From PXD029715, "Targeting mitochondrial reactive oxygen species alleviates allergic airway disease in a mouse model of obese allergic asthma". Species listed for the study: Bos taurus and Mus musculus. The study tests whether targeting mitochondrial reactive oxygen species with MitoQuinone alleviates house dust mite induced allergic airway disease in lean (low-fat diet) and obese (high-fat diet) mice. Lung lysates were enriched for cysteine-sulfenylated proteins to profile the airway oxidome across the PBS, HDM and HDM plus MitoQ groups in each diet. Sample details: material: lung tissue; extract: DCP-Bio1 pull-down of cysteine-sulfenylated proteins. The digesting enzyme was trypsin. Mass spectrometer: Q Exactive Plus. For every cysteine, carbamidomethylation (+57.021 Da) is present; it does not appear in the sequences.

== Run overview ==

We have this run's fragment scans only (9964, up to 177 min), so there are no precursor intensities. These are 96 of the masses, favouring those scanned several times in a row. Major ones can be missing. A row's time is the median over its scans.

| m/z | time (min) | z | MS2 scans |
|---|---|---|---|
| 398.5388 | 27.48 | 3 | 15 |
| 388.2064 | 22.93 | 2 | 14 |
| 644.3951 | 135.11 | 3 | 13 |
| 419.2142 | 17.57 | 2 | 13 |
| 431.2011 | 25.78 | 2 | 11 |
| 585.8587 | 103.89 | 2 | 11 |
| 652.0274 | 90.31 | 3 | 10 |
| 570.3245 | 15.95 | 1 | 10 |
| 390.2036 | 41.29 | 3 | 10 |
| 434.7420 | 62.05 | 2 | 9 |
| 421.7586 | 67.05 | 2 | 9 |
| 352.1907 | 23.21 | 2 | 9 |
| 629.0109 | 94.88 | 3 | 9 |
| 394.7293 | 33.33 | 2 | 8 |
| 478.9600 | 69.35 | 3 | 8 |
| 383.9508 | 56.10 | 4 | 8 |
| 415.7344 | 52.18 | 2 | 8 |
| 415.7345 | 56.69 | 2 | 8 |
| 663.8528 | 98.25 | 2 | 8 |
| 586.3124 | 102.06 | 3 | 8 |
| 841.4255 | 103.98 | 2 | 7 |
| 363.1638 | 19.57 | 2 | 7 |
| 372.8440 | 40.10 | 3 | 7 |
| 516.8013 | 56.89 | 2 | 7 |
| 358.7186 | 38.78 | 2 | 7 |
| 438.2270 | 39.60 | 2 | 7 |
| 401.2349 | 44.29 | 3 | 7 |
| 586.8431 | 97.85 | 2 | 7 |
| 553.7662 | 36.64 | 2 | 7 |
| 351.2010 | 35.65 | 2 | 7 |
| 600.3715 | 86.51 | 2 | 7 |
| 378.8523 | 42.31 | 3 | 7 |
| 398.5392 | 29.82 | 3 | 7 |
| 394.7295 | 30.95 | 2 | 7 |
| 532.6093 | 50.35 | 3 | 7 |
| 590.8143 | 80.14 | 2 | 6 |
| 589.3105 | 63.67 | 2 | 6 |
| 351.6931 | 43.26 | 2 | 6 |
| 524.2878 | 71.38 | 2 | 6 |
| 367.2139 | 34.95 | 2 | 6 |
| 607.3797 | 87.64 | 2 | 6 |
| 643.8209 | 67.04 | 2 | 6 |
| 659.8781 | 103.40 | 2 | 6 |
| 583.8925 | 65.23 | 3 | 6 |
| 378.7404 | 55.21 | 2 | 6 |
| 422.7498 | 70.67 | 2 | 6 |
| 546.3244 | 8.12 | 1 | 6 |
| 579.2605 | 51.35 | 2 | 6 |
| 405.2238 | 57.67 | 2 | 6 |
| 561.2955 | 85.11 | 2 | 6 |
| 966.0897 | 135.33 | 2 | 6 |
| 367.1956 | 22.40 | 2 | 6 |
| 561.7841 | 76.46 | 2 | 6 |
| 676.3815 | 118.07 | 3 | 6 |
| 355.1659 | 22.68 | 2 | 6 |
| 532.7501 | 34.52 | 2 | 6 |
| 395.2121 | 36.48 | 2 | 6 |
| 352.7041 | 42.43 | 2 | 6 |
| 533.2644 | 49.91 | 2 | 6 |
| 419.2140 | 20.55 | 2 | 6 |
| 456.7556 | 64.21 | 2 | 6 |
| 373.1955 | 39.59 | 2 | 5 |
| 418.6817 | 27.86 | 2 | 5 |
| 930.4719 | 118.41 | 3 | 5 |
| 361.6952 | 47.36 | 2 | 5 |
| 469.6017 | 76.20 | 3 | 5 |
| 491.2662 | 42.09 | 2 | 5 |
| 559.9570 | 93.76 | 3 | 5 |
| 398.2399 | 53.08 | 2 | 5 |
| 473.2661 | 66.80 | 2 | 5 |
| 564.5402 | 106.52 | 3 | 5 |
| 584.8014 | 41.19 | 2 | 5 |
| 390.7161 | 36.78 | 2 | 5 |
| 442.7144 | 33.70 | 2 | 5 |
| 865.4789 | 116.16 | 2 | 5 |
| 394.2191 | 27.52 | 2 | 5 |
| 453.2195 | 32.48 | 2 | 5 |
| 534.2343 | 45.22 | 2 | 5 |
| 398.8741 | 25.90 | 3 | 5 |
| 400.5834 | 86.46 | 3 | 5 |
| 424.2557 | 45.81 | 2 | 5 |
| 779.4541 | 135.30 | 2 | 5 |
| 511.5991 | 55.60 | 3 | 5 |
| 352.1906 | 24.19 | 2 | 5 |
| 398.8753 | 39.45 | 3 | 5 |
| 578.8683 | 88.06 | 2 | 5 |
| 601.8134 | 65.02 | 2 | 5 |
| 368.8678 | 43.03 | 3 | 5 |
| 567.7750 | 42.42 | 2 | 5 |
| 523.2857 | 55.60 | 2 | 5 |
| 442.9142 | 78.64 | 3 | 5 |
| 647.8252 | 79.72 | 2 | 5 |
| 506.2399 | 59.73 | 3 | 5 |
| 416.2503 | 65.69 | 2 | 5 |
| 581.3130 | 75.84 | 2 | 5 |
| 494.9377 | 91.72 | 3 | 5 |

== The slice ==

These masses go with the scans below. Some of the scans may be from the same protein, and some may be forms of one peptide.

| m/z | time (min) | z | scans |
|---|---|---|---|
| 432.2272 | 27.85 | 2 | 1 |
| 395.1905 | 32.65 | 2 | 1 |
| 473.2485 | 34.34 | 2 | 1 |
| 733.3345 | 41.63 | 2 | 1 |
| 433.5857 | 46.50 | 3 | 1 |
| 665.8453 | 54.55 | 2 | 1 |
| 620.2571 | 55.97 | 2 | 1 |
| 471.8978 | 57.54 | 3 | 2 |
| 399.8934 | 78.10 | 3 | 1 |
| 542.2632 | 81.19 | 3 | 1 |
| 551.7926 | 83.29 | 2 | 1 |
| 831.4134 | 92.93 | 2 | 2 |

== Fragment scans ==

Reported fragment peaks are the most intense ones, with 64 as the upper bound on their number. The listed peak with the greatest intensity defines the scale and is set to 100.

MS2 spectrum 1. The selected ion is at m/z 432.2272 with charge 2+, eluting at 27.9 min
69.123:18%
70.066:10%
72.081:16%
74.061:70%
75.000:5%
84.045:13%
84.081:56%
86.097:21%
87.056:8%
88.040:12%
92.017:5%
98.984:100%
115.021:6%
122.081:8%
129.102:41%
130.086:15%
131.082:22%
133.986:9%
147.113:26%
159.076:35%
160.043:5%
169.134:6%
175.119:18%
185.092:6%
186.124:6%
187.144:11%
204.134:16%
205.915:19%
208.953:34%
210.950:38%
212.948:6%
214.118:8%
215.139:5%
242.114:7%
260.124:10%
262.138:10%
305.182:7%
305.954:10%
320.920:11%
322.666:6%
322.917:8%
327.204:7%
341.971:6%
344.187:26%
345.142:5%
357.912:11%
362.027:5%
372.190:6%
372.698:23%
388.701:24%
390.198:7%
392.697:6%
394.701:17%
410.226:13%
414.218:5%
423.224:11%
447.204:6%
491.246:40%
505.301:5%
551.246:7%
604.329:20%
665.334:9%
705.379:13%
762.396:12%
Identified fragments: 147.11 (y1 +K), 390.20 (y3 +EN), 491.25 (y4 +T), 604.33 (y5 +L), 705.38 (y6 +T), 762.40 (y7 +G), 159.08 (b2 +TG), 260.12 (b3 +T), 129.10 (y1-H2O), 130.09 (y1-NH3), 372.19 (y3-H2O), 344.19 (y6-H2O 2+), 372.70 (y7-H2O 2+), 242.11 (b3-H2O), 74.06 (a1), 131.08 (a2), 423.22 (prec-H2O 2+), 345.14 (int. TEN), 84.05 (E-H2O immonium), 84.08 (K-NH3 immonium), 86.10 (L/I immonium), 87.06 (N immonium)
Best candidate: TGTLTENK (99%)

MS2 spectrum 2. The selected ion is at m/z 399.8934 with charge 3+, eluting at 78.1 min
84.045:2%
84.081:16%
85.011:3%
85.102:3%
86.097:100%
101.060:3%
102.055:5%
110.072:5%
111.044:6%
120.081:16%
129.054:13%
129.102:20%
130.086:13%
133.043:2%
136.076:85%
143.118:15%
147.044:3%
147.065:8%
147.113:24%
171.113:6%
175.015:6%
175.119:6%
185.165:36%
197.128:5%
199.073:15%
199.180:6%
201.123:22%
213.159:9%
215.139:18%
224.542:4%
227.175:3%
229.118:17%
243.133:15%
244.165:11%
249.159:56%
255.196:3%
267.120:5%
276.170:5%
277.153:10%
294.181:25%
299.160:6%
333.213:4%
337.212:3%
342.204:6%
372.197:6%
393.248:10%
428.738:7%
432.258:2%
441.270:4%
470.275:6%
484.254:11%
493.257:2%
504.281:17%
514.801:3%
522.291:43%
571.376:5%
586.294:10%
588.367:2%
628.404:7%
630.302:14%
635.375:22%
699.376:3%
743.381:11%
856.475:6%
Identified fragments: 147.11 (y1 +K), 333.21 (y3 +SV), 470.28 (y4 +H), 630.30 (y5 +C), 743.38 (y6 +L), 372.20 (y6 2+), 856.48 (y7 +L), 428.74 (y7 2+), 493.26 (y8 2+ +E), 213.16 (b2 +LV), 342.20 (b3 +E), 129.10 (y1-H2O), 130.09 (y1-NH3), 484.25 (y8-H2O 2+), 185.17 (a2), 84.05 (E-H2O immonium), 84.08 (K-NH3 immonium), 86.10 (L/I immonium), 102.06 (E immonium), 110.07 (H immonium), 133.04 (C(cam) immonium)
Best candidate: LVELLCHSVK (99%)

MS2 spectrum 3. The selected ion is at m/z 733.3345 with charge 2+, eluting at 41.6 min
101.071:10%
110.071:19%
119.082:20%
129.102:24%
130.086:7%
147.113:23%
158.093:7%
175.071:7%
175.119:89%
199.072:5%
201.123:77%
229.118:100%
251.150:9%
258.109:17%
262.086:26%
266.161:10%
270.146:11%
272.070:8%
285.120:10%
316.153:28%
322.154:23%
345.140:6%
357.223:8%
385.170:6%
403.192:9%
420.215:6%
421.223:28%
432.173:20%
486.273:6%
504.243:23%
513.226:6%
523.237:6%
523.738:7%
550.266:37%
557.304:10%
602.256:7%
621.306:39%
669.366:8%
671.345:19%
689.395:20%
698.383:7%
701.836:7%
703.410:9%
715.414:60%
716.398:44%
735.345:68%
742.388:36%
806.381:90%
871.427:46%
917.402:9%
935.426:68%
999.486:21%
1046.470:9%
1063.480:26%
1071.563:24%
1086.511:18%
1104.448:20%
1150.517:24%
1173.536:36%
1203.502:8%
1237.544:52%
Identified fragments: 175.12 (y1 +R), 322.15 (y2 +M[Oxidation]), 421.22 (y3 +V), 550.27 (y4 +E), 621.31 (y5 +A), 735.35 (y6 +N), 806.38 (y7 +A), 935.43 (y8 +E), 1063.48 (y9 +Q), 1150.52 (y10 +S), 1237.54 (y11 +S), 229.12 (b2 +VE), 316.15 (b3 +S), 158.09 (y1-NH3), 357.22 (y3-CH4SO), 557.30 (y5-CH4SO), 671.35 (y6-CH4SO), 742.39 (y7-CH4SO), 871.43 (y8-CH4SO), 999.49 (y9-CH4SO), 523.24 (y9-H2O 2+), 523.74 (y9-NH3 2+), 1086.51 (y10-CH4SO), 385.17 (b4-H2O), 513.23 (b5-H2O), 201.12 (a2), 175.07 (int. SS), 258.11 (int. QE), 345.14 (int. SQE), 432.17 (int. ESSQ), 101.07 (Q immonium)
Best candidate: VESSQEANAEVM[Oxidation]R (99%)

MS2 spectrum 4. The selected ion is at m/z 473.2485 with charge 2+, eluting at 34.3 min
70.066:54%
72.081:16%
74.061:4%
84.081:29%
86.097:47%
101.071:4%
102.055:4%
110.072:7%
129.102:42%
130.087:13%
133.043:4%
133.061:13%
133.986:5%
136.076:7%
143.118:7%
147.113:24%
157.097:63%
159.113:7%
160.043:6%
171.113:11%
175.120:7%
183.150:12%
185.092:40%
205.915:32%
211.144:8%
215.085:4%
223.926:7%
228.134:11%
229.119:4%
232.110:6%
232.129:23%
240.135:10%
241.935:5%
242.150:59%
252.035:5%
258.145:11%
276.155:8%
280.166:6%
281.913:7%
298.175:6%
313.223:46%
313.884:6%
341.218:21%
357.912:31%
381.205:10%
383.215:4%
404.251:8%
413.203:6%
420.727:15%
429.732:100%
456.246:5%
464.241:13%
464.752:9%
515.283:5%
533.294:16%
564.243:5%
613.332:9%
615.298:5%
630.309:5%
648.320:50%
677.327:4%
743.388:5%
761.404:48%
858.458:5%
Identified fragments: 147.11 (y1 +K), 276.16 (y2 +E), 404.25 (y3 +K), 533.29 (y4 +E), 648.32 (y5 +D), 761.40 (y6 +L), 381.21 (y6 2+), 858.46 (y7 +P), 429.73 (y7 2+), 185.09 (b2 +SP), 298.18 (b3 +L), 413.20 (b4 +D), 129.10 (y1-H2O), 130.09 (y1-NH3), 258.15 (y2-H2O), 515.28 (y4-H2O), 630.31 (y5-H2O), 743.39 (y6-H2O), 420.73 (y7-H2O 2+), 280.17 (b3-H2O), 157.10 (a2), 464.24 (prec-H2O 2+), 183.15 (int. PL-CO), 211.14 (int. PL), 229.12 (int. LD), 70.07 (P immonium), 84.08 (K-NH3 immonium), 86.10 (L/I immonium), 102.06 (E immonium)
Best candidate: SPLDEKEK (99%)

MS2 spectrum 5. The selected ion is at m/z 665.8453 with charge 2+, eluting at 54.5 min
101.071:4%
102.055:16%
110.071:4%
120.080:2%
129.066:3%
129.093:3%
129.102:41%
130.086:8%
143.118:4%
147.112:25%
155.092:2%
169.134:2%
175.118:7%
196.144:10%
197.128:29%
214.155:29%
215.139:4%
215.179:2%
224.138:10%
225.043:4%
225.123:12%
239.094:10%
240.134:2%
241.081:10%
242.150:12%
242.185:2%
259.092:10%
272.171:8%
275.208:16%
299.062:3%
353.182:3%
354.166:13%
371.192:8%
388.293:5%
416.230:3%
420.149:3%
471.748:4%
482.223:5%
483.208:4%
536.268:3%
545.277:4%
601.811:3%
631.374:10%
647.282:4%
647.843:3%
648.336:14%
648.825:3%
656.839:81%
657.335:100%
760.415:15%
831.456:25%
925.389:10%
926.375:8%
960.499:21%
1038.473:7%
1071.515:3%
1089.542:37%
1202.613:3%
Identified fragments: 147.11 (y1 +K), 275.21 (y2 +K), 388.29 (y3 +L), 631.37 (y5 +NE), 760.42 (y6 +E), 831.46 (y7 +A), 416.23 (y7 2+), 960.50 (y8 +E), 1089.54 (y9 +E), 545.28 (y9 2+), 1202.61 (y10 +L), 601.81 (y10 2+), 242.15 (b2 +QL), 371.19 (b3 +E), 129.10 (y1-H2O), 130.09 (y1-NH3), 471.75 (y8-H2O 2+), 1071.52 (y9-H2O), 536.27 (y9-H2O 2+), 224.14 (b2-H2O), 225.12 (b2-NH3), 353.18 (b3-H2O), 354.17 (b3-NH3), 482.22 (b4-H2O), 483.21 (b4-NH3), 925.39 (b8-H2O), 926.38 (b8-NH3), 1038.47 (b9-H2O), 101.07 (a1), 214.16 (a2), 656.84 (prec-H2O 2+), 657.34 (prec-NH3 2+), 241.08 (int. EE-H2O), 242.19 (int. LK), 259.09 (int. EE), 102.06 (E immonium)
Best candidate: QLEEAENELKK (99%)

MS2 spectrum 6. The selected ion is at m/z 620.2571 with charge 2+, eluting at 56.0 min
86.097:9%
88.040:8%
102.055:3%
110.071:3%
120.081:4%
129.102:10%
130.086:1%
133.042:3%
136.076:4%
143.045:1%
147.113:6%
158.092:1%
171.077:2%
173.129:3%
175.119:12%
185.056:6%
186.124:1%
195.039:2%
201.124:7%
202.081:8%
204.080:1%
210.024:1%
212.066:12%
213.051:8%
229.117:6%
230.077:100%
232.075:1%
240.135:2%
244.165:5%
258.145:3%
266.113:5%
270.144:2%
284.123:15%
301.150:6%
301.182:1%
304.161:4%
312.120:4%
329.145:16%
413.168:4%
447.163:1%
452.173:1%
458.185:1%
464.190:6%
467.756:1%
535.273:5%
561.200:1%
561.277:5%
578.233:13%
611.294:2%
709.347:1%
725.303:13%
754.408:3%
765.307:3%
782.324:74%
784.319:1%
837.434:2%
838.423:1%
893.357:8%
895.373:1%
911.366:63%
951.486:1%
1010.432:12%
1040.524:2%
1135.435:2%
Identified fragments: 175.12 (y1 +R), 304.16 (y2 +E), 464.19 (y3 +C), 578.23 (y4 +N), 725.30 (y5 +F), 782.32 (y6 +G), 911.37 (y7 +E), 1010.43 (y8 +V), 230.08 (b2 +DN), 329.15 (b3 +V), 458.19 (b4 +E), 158.09 (y1-NH3), 447.16 (y3-NH3), 893.36 (y7-H2O), 212.07 (b2-H2O), 213.05 (b2-NH3), 312.12 (b3-NH3), 88.04 (a1), 202.08 (a2), 301.15 (a3), 201.12 (int. VE-CO), 229.12 (int. VE), 102.06 (E immonium), 120.08 (F immonium), 133.04 (C(cam) immonium)
Best candidate: DNVEGFNCER (99%)

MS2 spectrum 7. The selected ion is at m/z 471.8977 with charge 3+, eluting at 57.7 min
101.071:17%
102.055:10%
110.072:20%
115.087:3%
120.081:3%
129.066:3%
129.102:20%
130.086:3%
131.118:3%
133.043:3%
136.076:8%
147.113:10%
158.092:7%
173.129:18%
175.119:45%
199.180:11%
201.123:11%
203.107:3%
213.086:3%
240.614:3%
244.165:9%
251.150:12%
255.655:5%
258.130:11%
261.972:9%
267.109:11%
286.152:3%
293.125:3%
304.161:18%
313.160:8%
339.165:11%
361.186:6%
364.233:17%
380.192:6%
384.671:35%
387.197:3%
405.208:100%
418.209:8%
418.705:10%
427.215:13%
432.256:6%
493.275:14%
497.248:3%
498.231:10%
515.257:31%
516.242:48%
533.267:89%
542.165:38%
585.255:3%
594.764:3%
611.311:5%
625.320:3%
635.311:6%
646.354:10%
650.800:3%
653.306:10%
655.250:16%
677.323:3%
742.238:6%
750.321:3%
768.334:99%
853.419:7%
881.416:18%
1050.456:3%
Identified fragments: 175.12 (y1 +R), 304.16 (y2 +E), 405.21 (y3 +T), 203.11 (y3 2+), 533.27 (y4 +Q), 646.35 (y5 +L), 1050.46 (y8 +ECD), 650.80 (y10 2+ +LH), 364.23 (b3 +ILH), 493.28 (b4 +E), 653.31 (b5 +C), 768.33 (b6 +D), 384.67 (b6 2+), 881.42 (b7 +L), 158.09 (y1-NH3), 286.15 (y2-H2O), 387.20 (y3-H2O), 515.26 (y4-H2O), 516.24 (y4-NH3), 258.13 (y4-H2O 2+), 585.26 (y9-H2O 2+), 750.32 (b6-H2O), 199.18 (a2), 853.42 (a7), 251.15 (int. LH), 267.11 (int. HE), 380.19 (int. LHE), 542.17 (int. HECD), 101.07 (Q immonium), 102.06 (E immonium), 110.07 (H immonium), 133.04 (C(cam) immonium)
Best candidate: ILHECDLQTER (99%)

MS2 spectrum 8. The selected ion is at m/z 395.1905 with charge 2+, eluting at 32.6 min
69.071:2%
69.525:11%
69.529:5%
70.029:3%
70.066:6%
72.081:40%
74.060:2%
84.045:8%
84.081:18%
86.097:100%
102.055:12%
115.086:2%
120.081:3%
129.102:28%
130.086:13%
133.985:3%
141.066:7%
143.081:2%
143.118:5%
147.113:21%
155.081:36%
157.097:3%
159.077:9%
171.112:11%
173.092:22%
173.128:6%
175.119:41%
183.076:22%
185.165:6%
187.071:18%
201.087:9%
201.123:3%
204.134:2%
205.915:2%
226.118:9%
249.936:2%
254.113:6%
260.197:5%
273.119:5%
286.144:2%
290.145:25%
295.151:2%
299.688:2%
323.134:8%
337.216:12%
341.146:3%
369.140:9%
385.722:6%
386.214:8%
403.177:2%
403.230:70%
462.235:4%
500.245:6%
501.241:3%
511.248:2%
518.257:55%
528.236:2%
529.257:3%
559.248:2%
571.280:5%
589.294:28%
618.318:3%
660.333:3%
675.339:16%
Identified fragments: 175.12 (y1 +R), 290.15 (y2 +D), 403.23 (y3 +L), 518.26 (y4 +D), 589.29 (y5 +A), 295.15 (y5 2+), 660.33 (y6 +A), 201.09 (b2 +EA), 273.12 (y2-NH3), 500.25 (y4-H2O), 571.28 (y5-H2O), 286.14 (y5-H2O 2+), 183.08 (b2-H2O), 254.11 (b3-H2O), 369.14 (b4-H2O), 102.06 (a1), 173.09 (a2), 115.09 (int. AA-CO), 143.08 (int. AA), 159.08 (int. AD-CO), 187.07 (int. AD), 84.05 (E-H2O immonium), 86.10 (L/I immonium)
Best candidate: EAADLDR (99%)

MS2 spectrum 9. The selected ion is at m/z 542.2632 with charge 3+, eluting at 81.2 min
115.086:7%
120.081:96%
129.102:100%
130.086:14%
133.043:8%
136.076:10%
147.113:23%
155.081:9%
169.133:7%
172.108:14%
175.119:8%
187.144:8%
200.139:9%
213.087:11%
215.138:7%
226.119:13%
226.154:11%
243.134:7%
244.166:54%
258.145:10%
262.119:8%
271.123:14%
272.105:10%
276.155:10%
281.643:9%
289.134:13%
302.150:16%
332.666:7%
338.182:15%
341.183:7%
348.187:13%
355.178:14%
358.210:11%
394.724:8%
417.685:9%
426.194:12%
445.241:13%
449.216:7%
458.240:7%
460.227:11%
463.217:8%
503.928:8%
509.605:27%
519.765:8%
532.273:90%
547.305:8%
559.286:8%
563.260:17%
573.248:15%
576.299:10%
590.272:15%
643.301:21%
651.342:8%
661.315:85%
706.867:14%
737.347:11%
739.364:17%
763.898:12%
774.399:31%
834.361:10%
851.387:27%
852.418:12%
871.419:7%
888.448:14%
Identified fragments: 147.11 (y1 +K), 244.17 (y2 +P), 358.21 (y3 +N), 445.24 (y4 +S), 532.27 (y5 +S), 661.32 (y6 +E), 774.40 (y7 +L), 888.45 (y8 +N), 289.13 (b2 +CK), 590.27 (b5 +PGF), 737.35 (b6 +F), 851.39 (b7 +N), 426.19 (b7 2+), 129.10 (y1-H2O), 130.09 (y1-NH3), 226.15 (y2-H2O), 341.18 (y3-NH3), 643.30 (y6-H2O), 871.42 (y8-NH3), 271.12 (b2-H2O), 272.11 (b2-NH3), 573.25 (b5-NH3), 834.36 (b7-NH3), 417.69 (b7-NH3 2+), 133.04 (a1), 155.08 (int. PG), 215.14 (int. LE-CO), 243.13 (int. LE), 262.12 (int. FN), 302.15 (int. PGF), 449.22 (int. PGFF), 563.26 (int. PGFFN), 120.08 (F immonium)
Best candidate: CKPGFFNLESSNPK (99%)
Probable second peptide in the scan: VPQAIHQLYLDSNK [z=3] - 348.19 (y3), 463.22 (y4), 576.30 (y5), 739.36 (y6)

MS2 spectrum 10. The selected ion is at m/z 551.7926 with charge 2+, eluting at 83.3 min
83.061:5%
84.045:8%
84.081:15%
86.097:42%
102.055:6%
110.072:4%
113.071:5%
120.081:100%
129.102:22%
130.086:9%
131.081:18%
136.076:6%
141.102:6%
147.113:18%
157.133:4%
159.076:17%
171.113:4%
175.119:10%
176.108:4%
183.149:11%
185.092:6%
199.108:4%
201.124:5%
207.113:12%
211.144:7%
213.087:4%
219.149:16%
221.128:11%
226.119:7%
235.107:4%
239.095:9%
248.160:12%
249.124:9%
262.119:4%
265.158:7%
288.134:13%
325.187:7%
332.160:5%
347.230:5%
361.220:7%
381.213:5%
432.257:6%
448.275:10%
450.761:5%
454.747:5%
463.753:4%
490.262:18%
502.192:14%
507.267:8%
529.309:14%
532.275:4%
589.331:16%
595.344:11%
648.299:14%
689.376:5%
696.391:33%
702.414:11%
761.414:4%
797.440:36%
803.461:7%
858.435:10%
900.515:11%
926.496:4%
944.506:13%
Identified fragments: 147.11 (y1 +K), 248.16 (y2 +T), 347.23 (y3 +V), 448.28 (y4 +T), 595.34 (y5 +F), 696.39 (y6 +T), 797.44 (y7 +T), 944.51 (y8 +F), 159.08 (b2 +AS), 129.10 (y1-H2O), 130.09 (y1-NH3), 926.50 (y8-H2O), 463.75 (y8-H2O 2+), 507.27 (y9-H2O 2+), 288.13 (b3-H2O), 131.08 (a2), 201.12 (int. TV), 207.11 (int. SF-CO), 221.13 (int. FT-CO), 235.11 (int. SF), 249.12 (int. FT), 84.08 (K-NH3 immonium), 120.08 (F immonium)
Best candidate: ASFTTFTVTK (99%)

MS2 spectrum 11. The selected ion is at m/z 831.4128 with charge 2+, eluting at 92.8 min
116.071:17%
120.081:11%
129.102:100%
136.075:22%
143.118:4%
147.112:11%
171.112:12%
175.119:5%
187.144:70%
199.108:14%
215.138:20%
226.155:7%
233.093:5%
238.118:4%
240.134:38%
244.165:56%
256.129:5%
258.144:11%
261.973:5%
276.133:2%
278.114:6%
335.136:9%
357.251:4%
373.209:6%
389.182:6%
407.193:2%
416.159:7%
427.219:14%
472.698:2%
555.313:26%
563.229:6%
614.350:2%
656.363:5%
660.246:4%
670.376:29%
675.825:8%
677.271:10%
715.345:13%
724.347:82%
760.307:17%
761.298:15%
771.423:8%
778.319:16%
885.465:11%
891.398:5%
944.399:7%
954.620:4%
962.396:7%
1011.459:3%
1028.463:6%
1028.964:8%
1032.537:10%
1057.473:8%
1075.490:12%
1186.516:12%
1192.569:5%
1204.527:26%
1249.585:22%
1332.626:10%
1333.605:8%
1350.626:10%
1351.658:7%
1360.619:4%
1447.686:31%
Identified fragments: 116.07 (y1 +P), 244.17 (y2 +K), 373.21 (y3 +E), 670.38 (y6 +PSI), 771.42 (y7 +T), 885.47 (y8 +N), 1032.54 (y9 +F), 1192.57 (y10 +C), 1249.59 (y11 +G), 1350.63 (y12 +T), 675.83 (y12 2+), 1447.69 (y13 +P), 724.35 (y13 2+), 215.14 (b2 +TL), 891.40 (b8), 226.16 (y2-H2O), 555.31 (y5-H2O), 1332.63 (y12-H2O), 1333.61 (y12-NH3), 715.35 (y13-H2O 2+), 187.14 (a2), 171.11 (int. PT-CO), 199.11 (int. PT), 238.12 (int. PTG-H2O), 240.13 (int. EK-H2O), 256.13 (int. PTG), 258.14 (int. EK), 416.16 (int. PTGC), 427.22 (int. PSIE), 563.23 (int. PTGCF), 677.27 (int. PTGCFN), 120.08 (F immonium)
Best candidate: TLPTGCFNTPSIEKP (99%)

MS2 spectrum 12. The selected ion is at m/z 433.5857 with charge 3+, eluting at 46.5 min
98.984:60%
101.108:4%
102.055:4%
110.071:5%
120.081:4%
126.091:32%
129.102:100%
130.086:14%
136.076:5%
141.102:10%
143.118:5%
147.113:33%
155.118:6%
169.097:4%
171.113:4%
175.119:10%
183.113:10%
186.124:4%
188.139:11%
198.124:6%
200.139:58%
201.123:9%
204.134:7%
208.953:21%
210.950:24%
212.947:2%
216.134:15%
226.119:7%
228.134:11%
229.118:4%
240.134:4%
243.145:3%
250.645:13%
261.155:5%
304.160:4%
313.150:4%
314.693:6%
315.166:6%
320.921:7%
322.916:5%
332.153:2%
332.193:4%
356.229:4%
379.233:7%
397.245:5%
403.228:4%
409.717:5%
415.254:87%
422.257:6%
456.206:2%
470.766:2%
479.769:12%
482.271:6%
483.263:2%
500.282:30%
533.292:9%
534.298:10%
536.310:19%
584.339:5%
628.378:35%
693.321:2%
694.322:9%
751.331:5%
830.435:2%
Identified fragments: 147.11 (y1 +K), 261.16 (y2 +N), 332.19 (y3 +A), 403.23 (y4 +A), 500.28 (y5 +P), 250.65 (y5 2+), 628.38 (y6 +K), 314.69 (y6 2+), 830.44 (y8 +DS), 243.15 (b2 +KN), 356.23 (b3 +I), 584.34 (b5 +LD), 129.10 (y1-H2O), 130.09 (y1-NH3), 315.17 (y3-NH3), 226.12 (b2-NH3), 101.11 (a1), 240.13 (int. PAA)
Best candidate: KNILDSKPAANK (99%)

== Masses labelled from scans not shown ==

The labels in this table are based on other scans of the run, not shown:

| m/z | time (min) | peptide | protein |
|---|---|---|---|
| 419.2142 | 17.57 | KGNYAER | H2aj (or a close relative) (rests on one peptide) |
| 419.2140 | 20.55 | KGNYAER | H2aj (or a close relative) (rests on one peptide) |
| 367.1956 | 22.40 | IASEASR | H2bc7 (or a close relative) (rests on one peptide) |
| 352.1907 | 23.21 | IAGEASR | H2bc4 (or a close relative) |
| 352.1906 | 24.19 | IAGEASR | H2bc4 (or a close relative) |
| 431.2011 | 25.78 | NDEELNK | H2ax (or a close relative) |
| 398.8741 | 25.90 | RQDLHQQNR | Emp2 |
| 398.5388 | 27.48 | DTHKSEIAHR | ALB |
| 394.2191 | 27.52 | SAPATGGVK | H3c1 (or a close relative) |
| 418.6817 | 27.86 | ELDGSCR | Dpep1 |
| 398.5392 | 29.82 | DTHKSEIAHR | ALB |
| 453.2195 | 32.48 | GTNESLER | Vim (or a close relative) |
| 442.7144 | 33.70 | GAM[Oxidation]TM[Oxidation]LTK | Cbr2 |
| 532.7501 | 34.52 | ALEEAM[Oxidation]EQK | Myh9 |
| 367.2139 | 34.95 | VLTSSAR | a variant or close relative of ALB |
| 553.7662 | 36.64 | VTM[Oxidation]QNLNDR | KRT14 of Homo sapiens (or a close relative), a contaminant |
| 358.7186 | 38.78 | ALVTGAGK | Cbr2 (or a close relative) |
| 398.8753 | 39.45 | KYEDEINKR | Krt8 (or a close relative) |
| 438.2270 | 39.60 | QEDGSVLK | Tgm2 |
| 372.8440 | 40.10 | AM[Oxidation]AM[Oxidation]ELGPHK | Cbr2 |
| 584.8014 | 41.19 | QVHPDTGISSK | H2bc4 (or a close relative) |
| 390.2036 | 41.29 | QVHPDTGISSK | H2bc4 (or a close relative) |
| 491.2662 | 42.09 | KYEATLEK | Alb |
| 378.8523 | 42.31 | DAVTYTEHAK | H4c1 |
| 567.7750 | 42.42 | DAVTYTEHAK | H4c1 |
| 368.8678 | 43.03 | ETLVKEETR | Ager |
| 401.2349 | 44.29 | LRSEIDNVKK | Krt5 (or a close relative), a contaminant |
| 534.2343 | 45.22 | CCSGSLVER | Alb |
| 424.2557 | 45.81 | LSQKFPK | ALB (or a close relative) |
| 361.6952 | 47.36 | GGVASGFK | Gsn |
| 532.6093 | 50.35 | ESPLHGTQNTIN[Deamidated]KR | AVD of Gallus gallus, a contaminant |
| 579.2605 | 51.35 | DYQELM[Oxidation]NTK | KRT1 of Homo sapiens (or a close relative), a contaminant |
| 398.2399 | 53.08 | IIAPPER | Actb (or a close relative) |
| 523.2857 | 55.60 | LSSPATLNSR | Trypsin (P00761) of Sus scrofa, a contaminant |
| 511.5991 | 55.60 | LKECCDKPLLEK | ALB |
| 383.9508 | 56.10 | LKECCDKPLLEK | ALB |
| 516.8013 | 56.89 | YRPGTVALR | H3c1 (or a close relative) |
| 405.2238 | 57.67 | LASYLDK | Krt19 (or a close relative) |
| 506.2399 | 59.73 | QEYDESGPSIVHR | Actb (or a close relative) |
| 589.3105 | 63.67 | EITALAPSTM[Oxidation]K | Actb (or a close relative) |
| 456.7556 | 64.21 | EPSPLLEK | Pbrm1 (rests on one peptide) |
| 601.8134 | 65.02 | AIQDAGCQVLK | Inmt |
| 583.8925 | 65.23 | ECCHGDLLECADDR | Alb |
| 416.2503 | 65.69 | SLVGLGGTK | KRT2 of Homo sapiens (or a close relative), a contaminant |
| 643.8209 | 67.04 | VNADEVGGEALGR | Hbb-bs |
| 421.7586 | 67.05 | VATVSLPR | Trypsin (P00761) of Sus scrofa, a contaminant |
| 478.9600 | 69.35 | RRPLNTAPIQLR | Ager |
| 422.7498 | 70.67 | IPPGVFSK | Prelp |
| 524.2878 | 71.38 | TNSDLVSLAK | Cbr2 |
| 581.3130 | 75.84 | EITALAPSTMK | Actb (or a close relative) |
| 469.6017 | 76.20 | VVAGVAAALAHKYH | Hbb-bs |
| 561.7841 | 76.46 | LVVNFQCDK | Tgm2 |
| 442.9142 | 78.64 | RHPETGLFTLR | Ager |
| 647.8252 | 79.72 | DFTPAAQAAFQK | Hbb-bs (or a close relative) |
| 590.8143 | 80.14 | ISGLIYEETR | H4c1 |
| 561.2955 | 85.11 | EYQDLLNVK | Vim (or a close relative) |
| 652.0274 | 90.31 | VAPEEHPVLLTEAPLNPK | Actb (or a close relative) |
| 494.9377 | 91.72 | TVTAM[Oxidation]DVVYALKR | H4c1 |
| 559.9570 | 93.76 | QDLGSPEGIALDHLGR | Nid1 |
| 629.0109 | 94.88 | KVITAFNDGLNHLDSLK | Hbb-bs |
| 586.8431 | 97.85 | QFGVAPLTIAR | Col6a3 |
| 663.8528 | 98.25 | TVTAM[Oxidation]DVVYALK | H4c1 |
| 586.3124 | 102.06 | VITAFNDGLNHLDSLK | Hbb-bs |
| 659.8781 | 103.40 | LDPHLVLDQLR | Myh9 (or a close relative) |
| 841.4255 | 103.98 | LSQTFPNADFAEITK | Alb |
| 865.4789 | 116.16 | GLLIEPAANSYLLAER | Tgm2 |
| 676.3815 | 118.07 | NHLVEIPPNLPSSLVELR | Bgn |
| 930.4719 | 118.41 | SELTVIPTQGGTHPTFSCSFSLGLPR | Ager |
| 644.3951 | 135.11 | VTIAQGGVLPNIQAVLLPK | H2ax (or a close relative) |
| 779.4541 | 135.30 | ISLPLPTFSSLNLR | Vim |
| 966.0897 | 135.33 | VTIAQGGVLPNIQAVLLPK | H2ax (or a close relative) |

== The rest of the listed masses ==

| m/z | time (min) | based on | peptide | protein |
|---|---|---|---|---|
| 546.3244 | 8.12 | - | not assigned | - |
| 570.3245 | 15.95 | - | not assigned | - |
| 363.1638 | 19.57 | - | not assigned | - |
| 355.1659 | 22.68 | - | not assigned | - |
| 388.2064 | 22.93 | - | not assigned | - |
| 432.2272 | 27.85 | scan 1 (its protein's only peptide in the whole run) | TGTLTENK | Atp10a (or a close relative) (rests on one peptide) |
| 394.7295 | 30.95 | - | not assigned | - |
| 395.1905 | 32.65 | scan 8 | EAADLDR | Lamc1 |
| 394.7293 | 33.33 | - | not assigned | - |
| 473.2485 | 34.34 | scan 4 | SPLDEKEK | Podxl |
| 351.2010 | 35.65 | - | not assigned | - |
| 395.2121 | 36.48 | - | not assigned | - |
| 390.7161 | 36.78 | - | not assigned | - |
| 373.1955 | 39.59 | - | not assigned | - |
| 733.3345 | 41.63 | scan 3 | VESSQEANAEVM[Oxidation]R | Myzap |
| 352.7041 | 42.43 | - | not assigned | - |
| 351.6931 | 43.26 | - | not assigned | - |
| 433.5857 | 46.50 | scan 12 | KNILDSKPAANK | Coro1c |
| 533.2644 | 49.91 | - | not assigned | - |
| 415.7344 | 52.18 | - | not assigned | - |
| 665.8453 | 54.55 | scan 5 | QLEEAENELKK | a variant or close relative of Lamc1 |
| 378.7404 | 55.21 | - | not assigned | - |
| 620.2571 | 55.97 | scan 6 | DNVEGFNCER | Lamc1 |
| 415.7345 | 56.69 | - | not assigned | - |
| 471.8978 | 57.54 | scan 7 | ILHECDLQTER | Sec14l3 |
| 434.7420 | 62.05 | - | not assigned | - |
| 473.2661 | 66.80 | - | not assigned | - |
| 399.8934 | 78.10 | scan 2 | LVELLCHSVK | Podxl |
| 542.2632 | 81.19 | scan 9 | CKPGFFNLESSNPK | Lamc1 |
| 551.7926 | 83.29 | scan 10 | ASFTTFTVTK | Cav1 |
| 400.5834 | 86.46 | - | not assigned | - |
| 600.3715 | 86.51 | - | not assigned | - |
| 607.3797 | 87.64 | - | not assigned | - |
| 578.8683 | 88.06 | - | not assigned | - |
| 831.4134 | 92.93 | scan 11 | TLPTGCFNTPSIEKP | Lamc1 |
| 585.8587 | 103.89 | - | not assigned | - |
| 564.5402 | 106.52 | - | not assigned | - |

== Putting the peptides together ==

- Scans 2 and 4: 2 peptides of Podocalyxin (Podxl, Q9R0M4). These scans cover residues 313-330 of its 503 residues.
- Scans 5, 6, 8, 9 and 11: 5 peptides of Laminin subunit gamma-1 (Lamc1, P02468) or of its close relatives.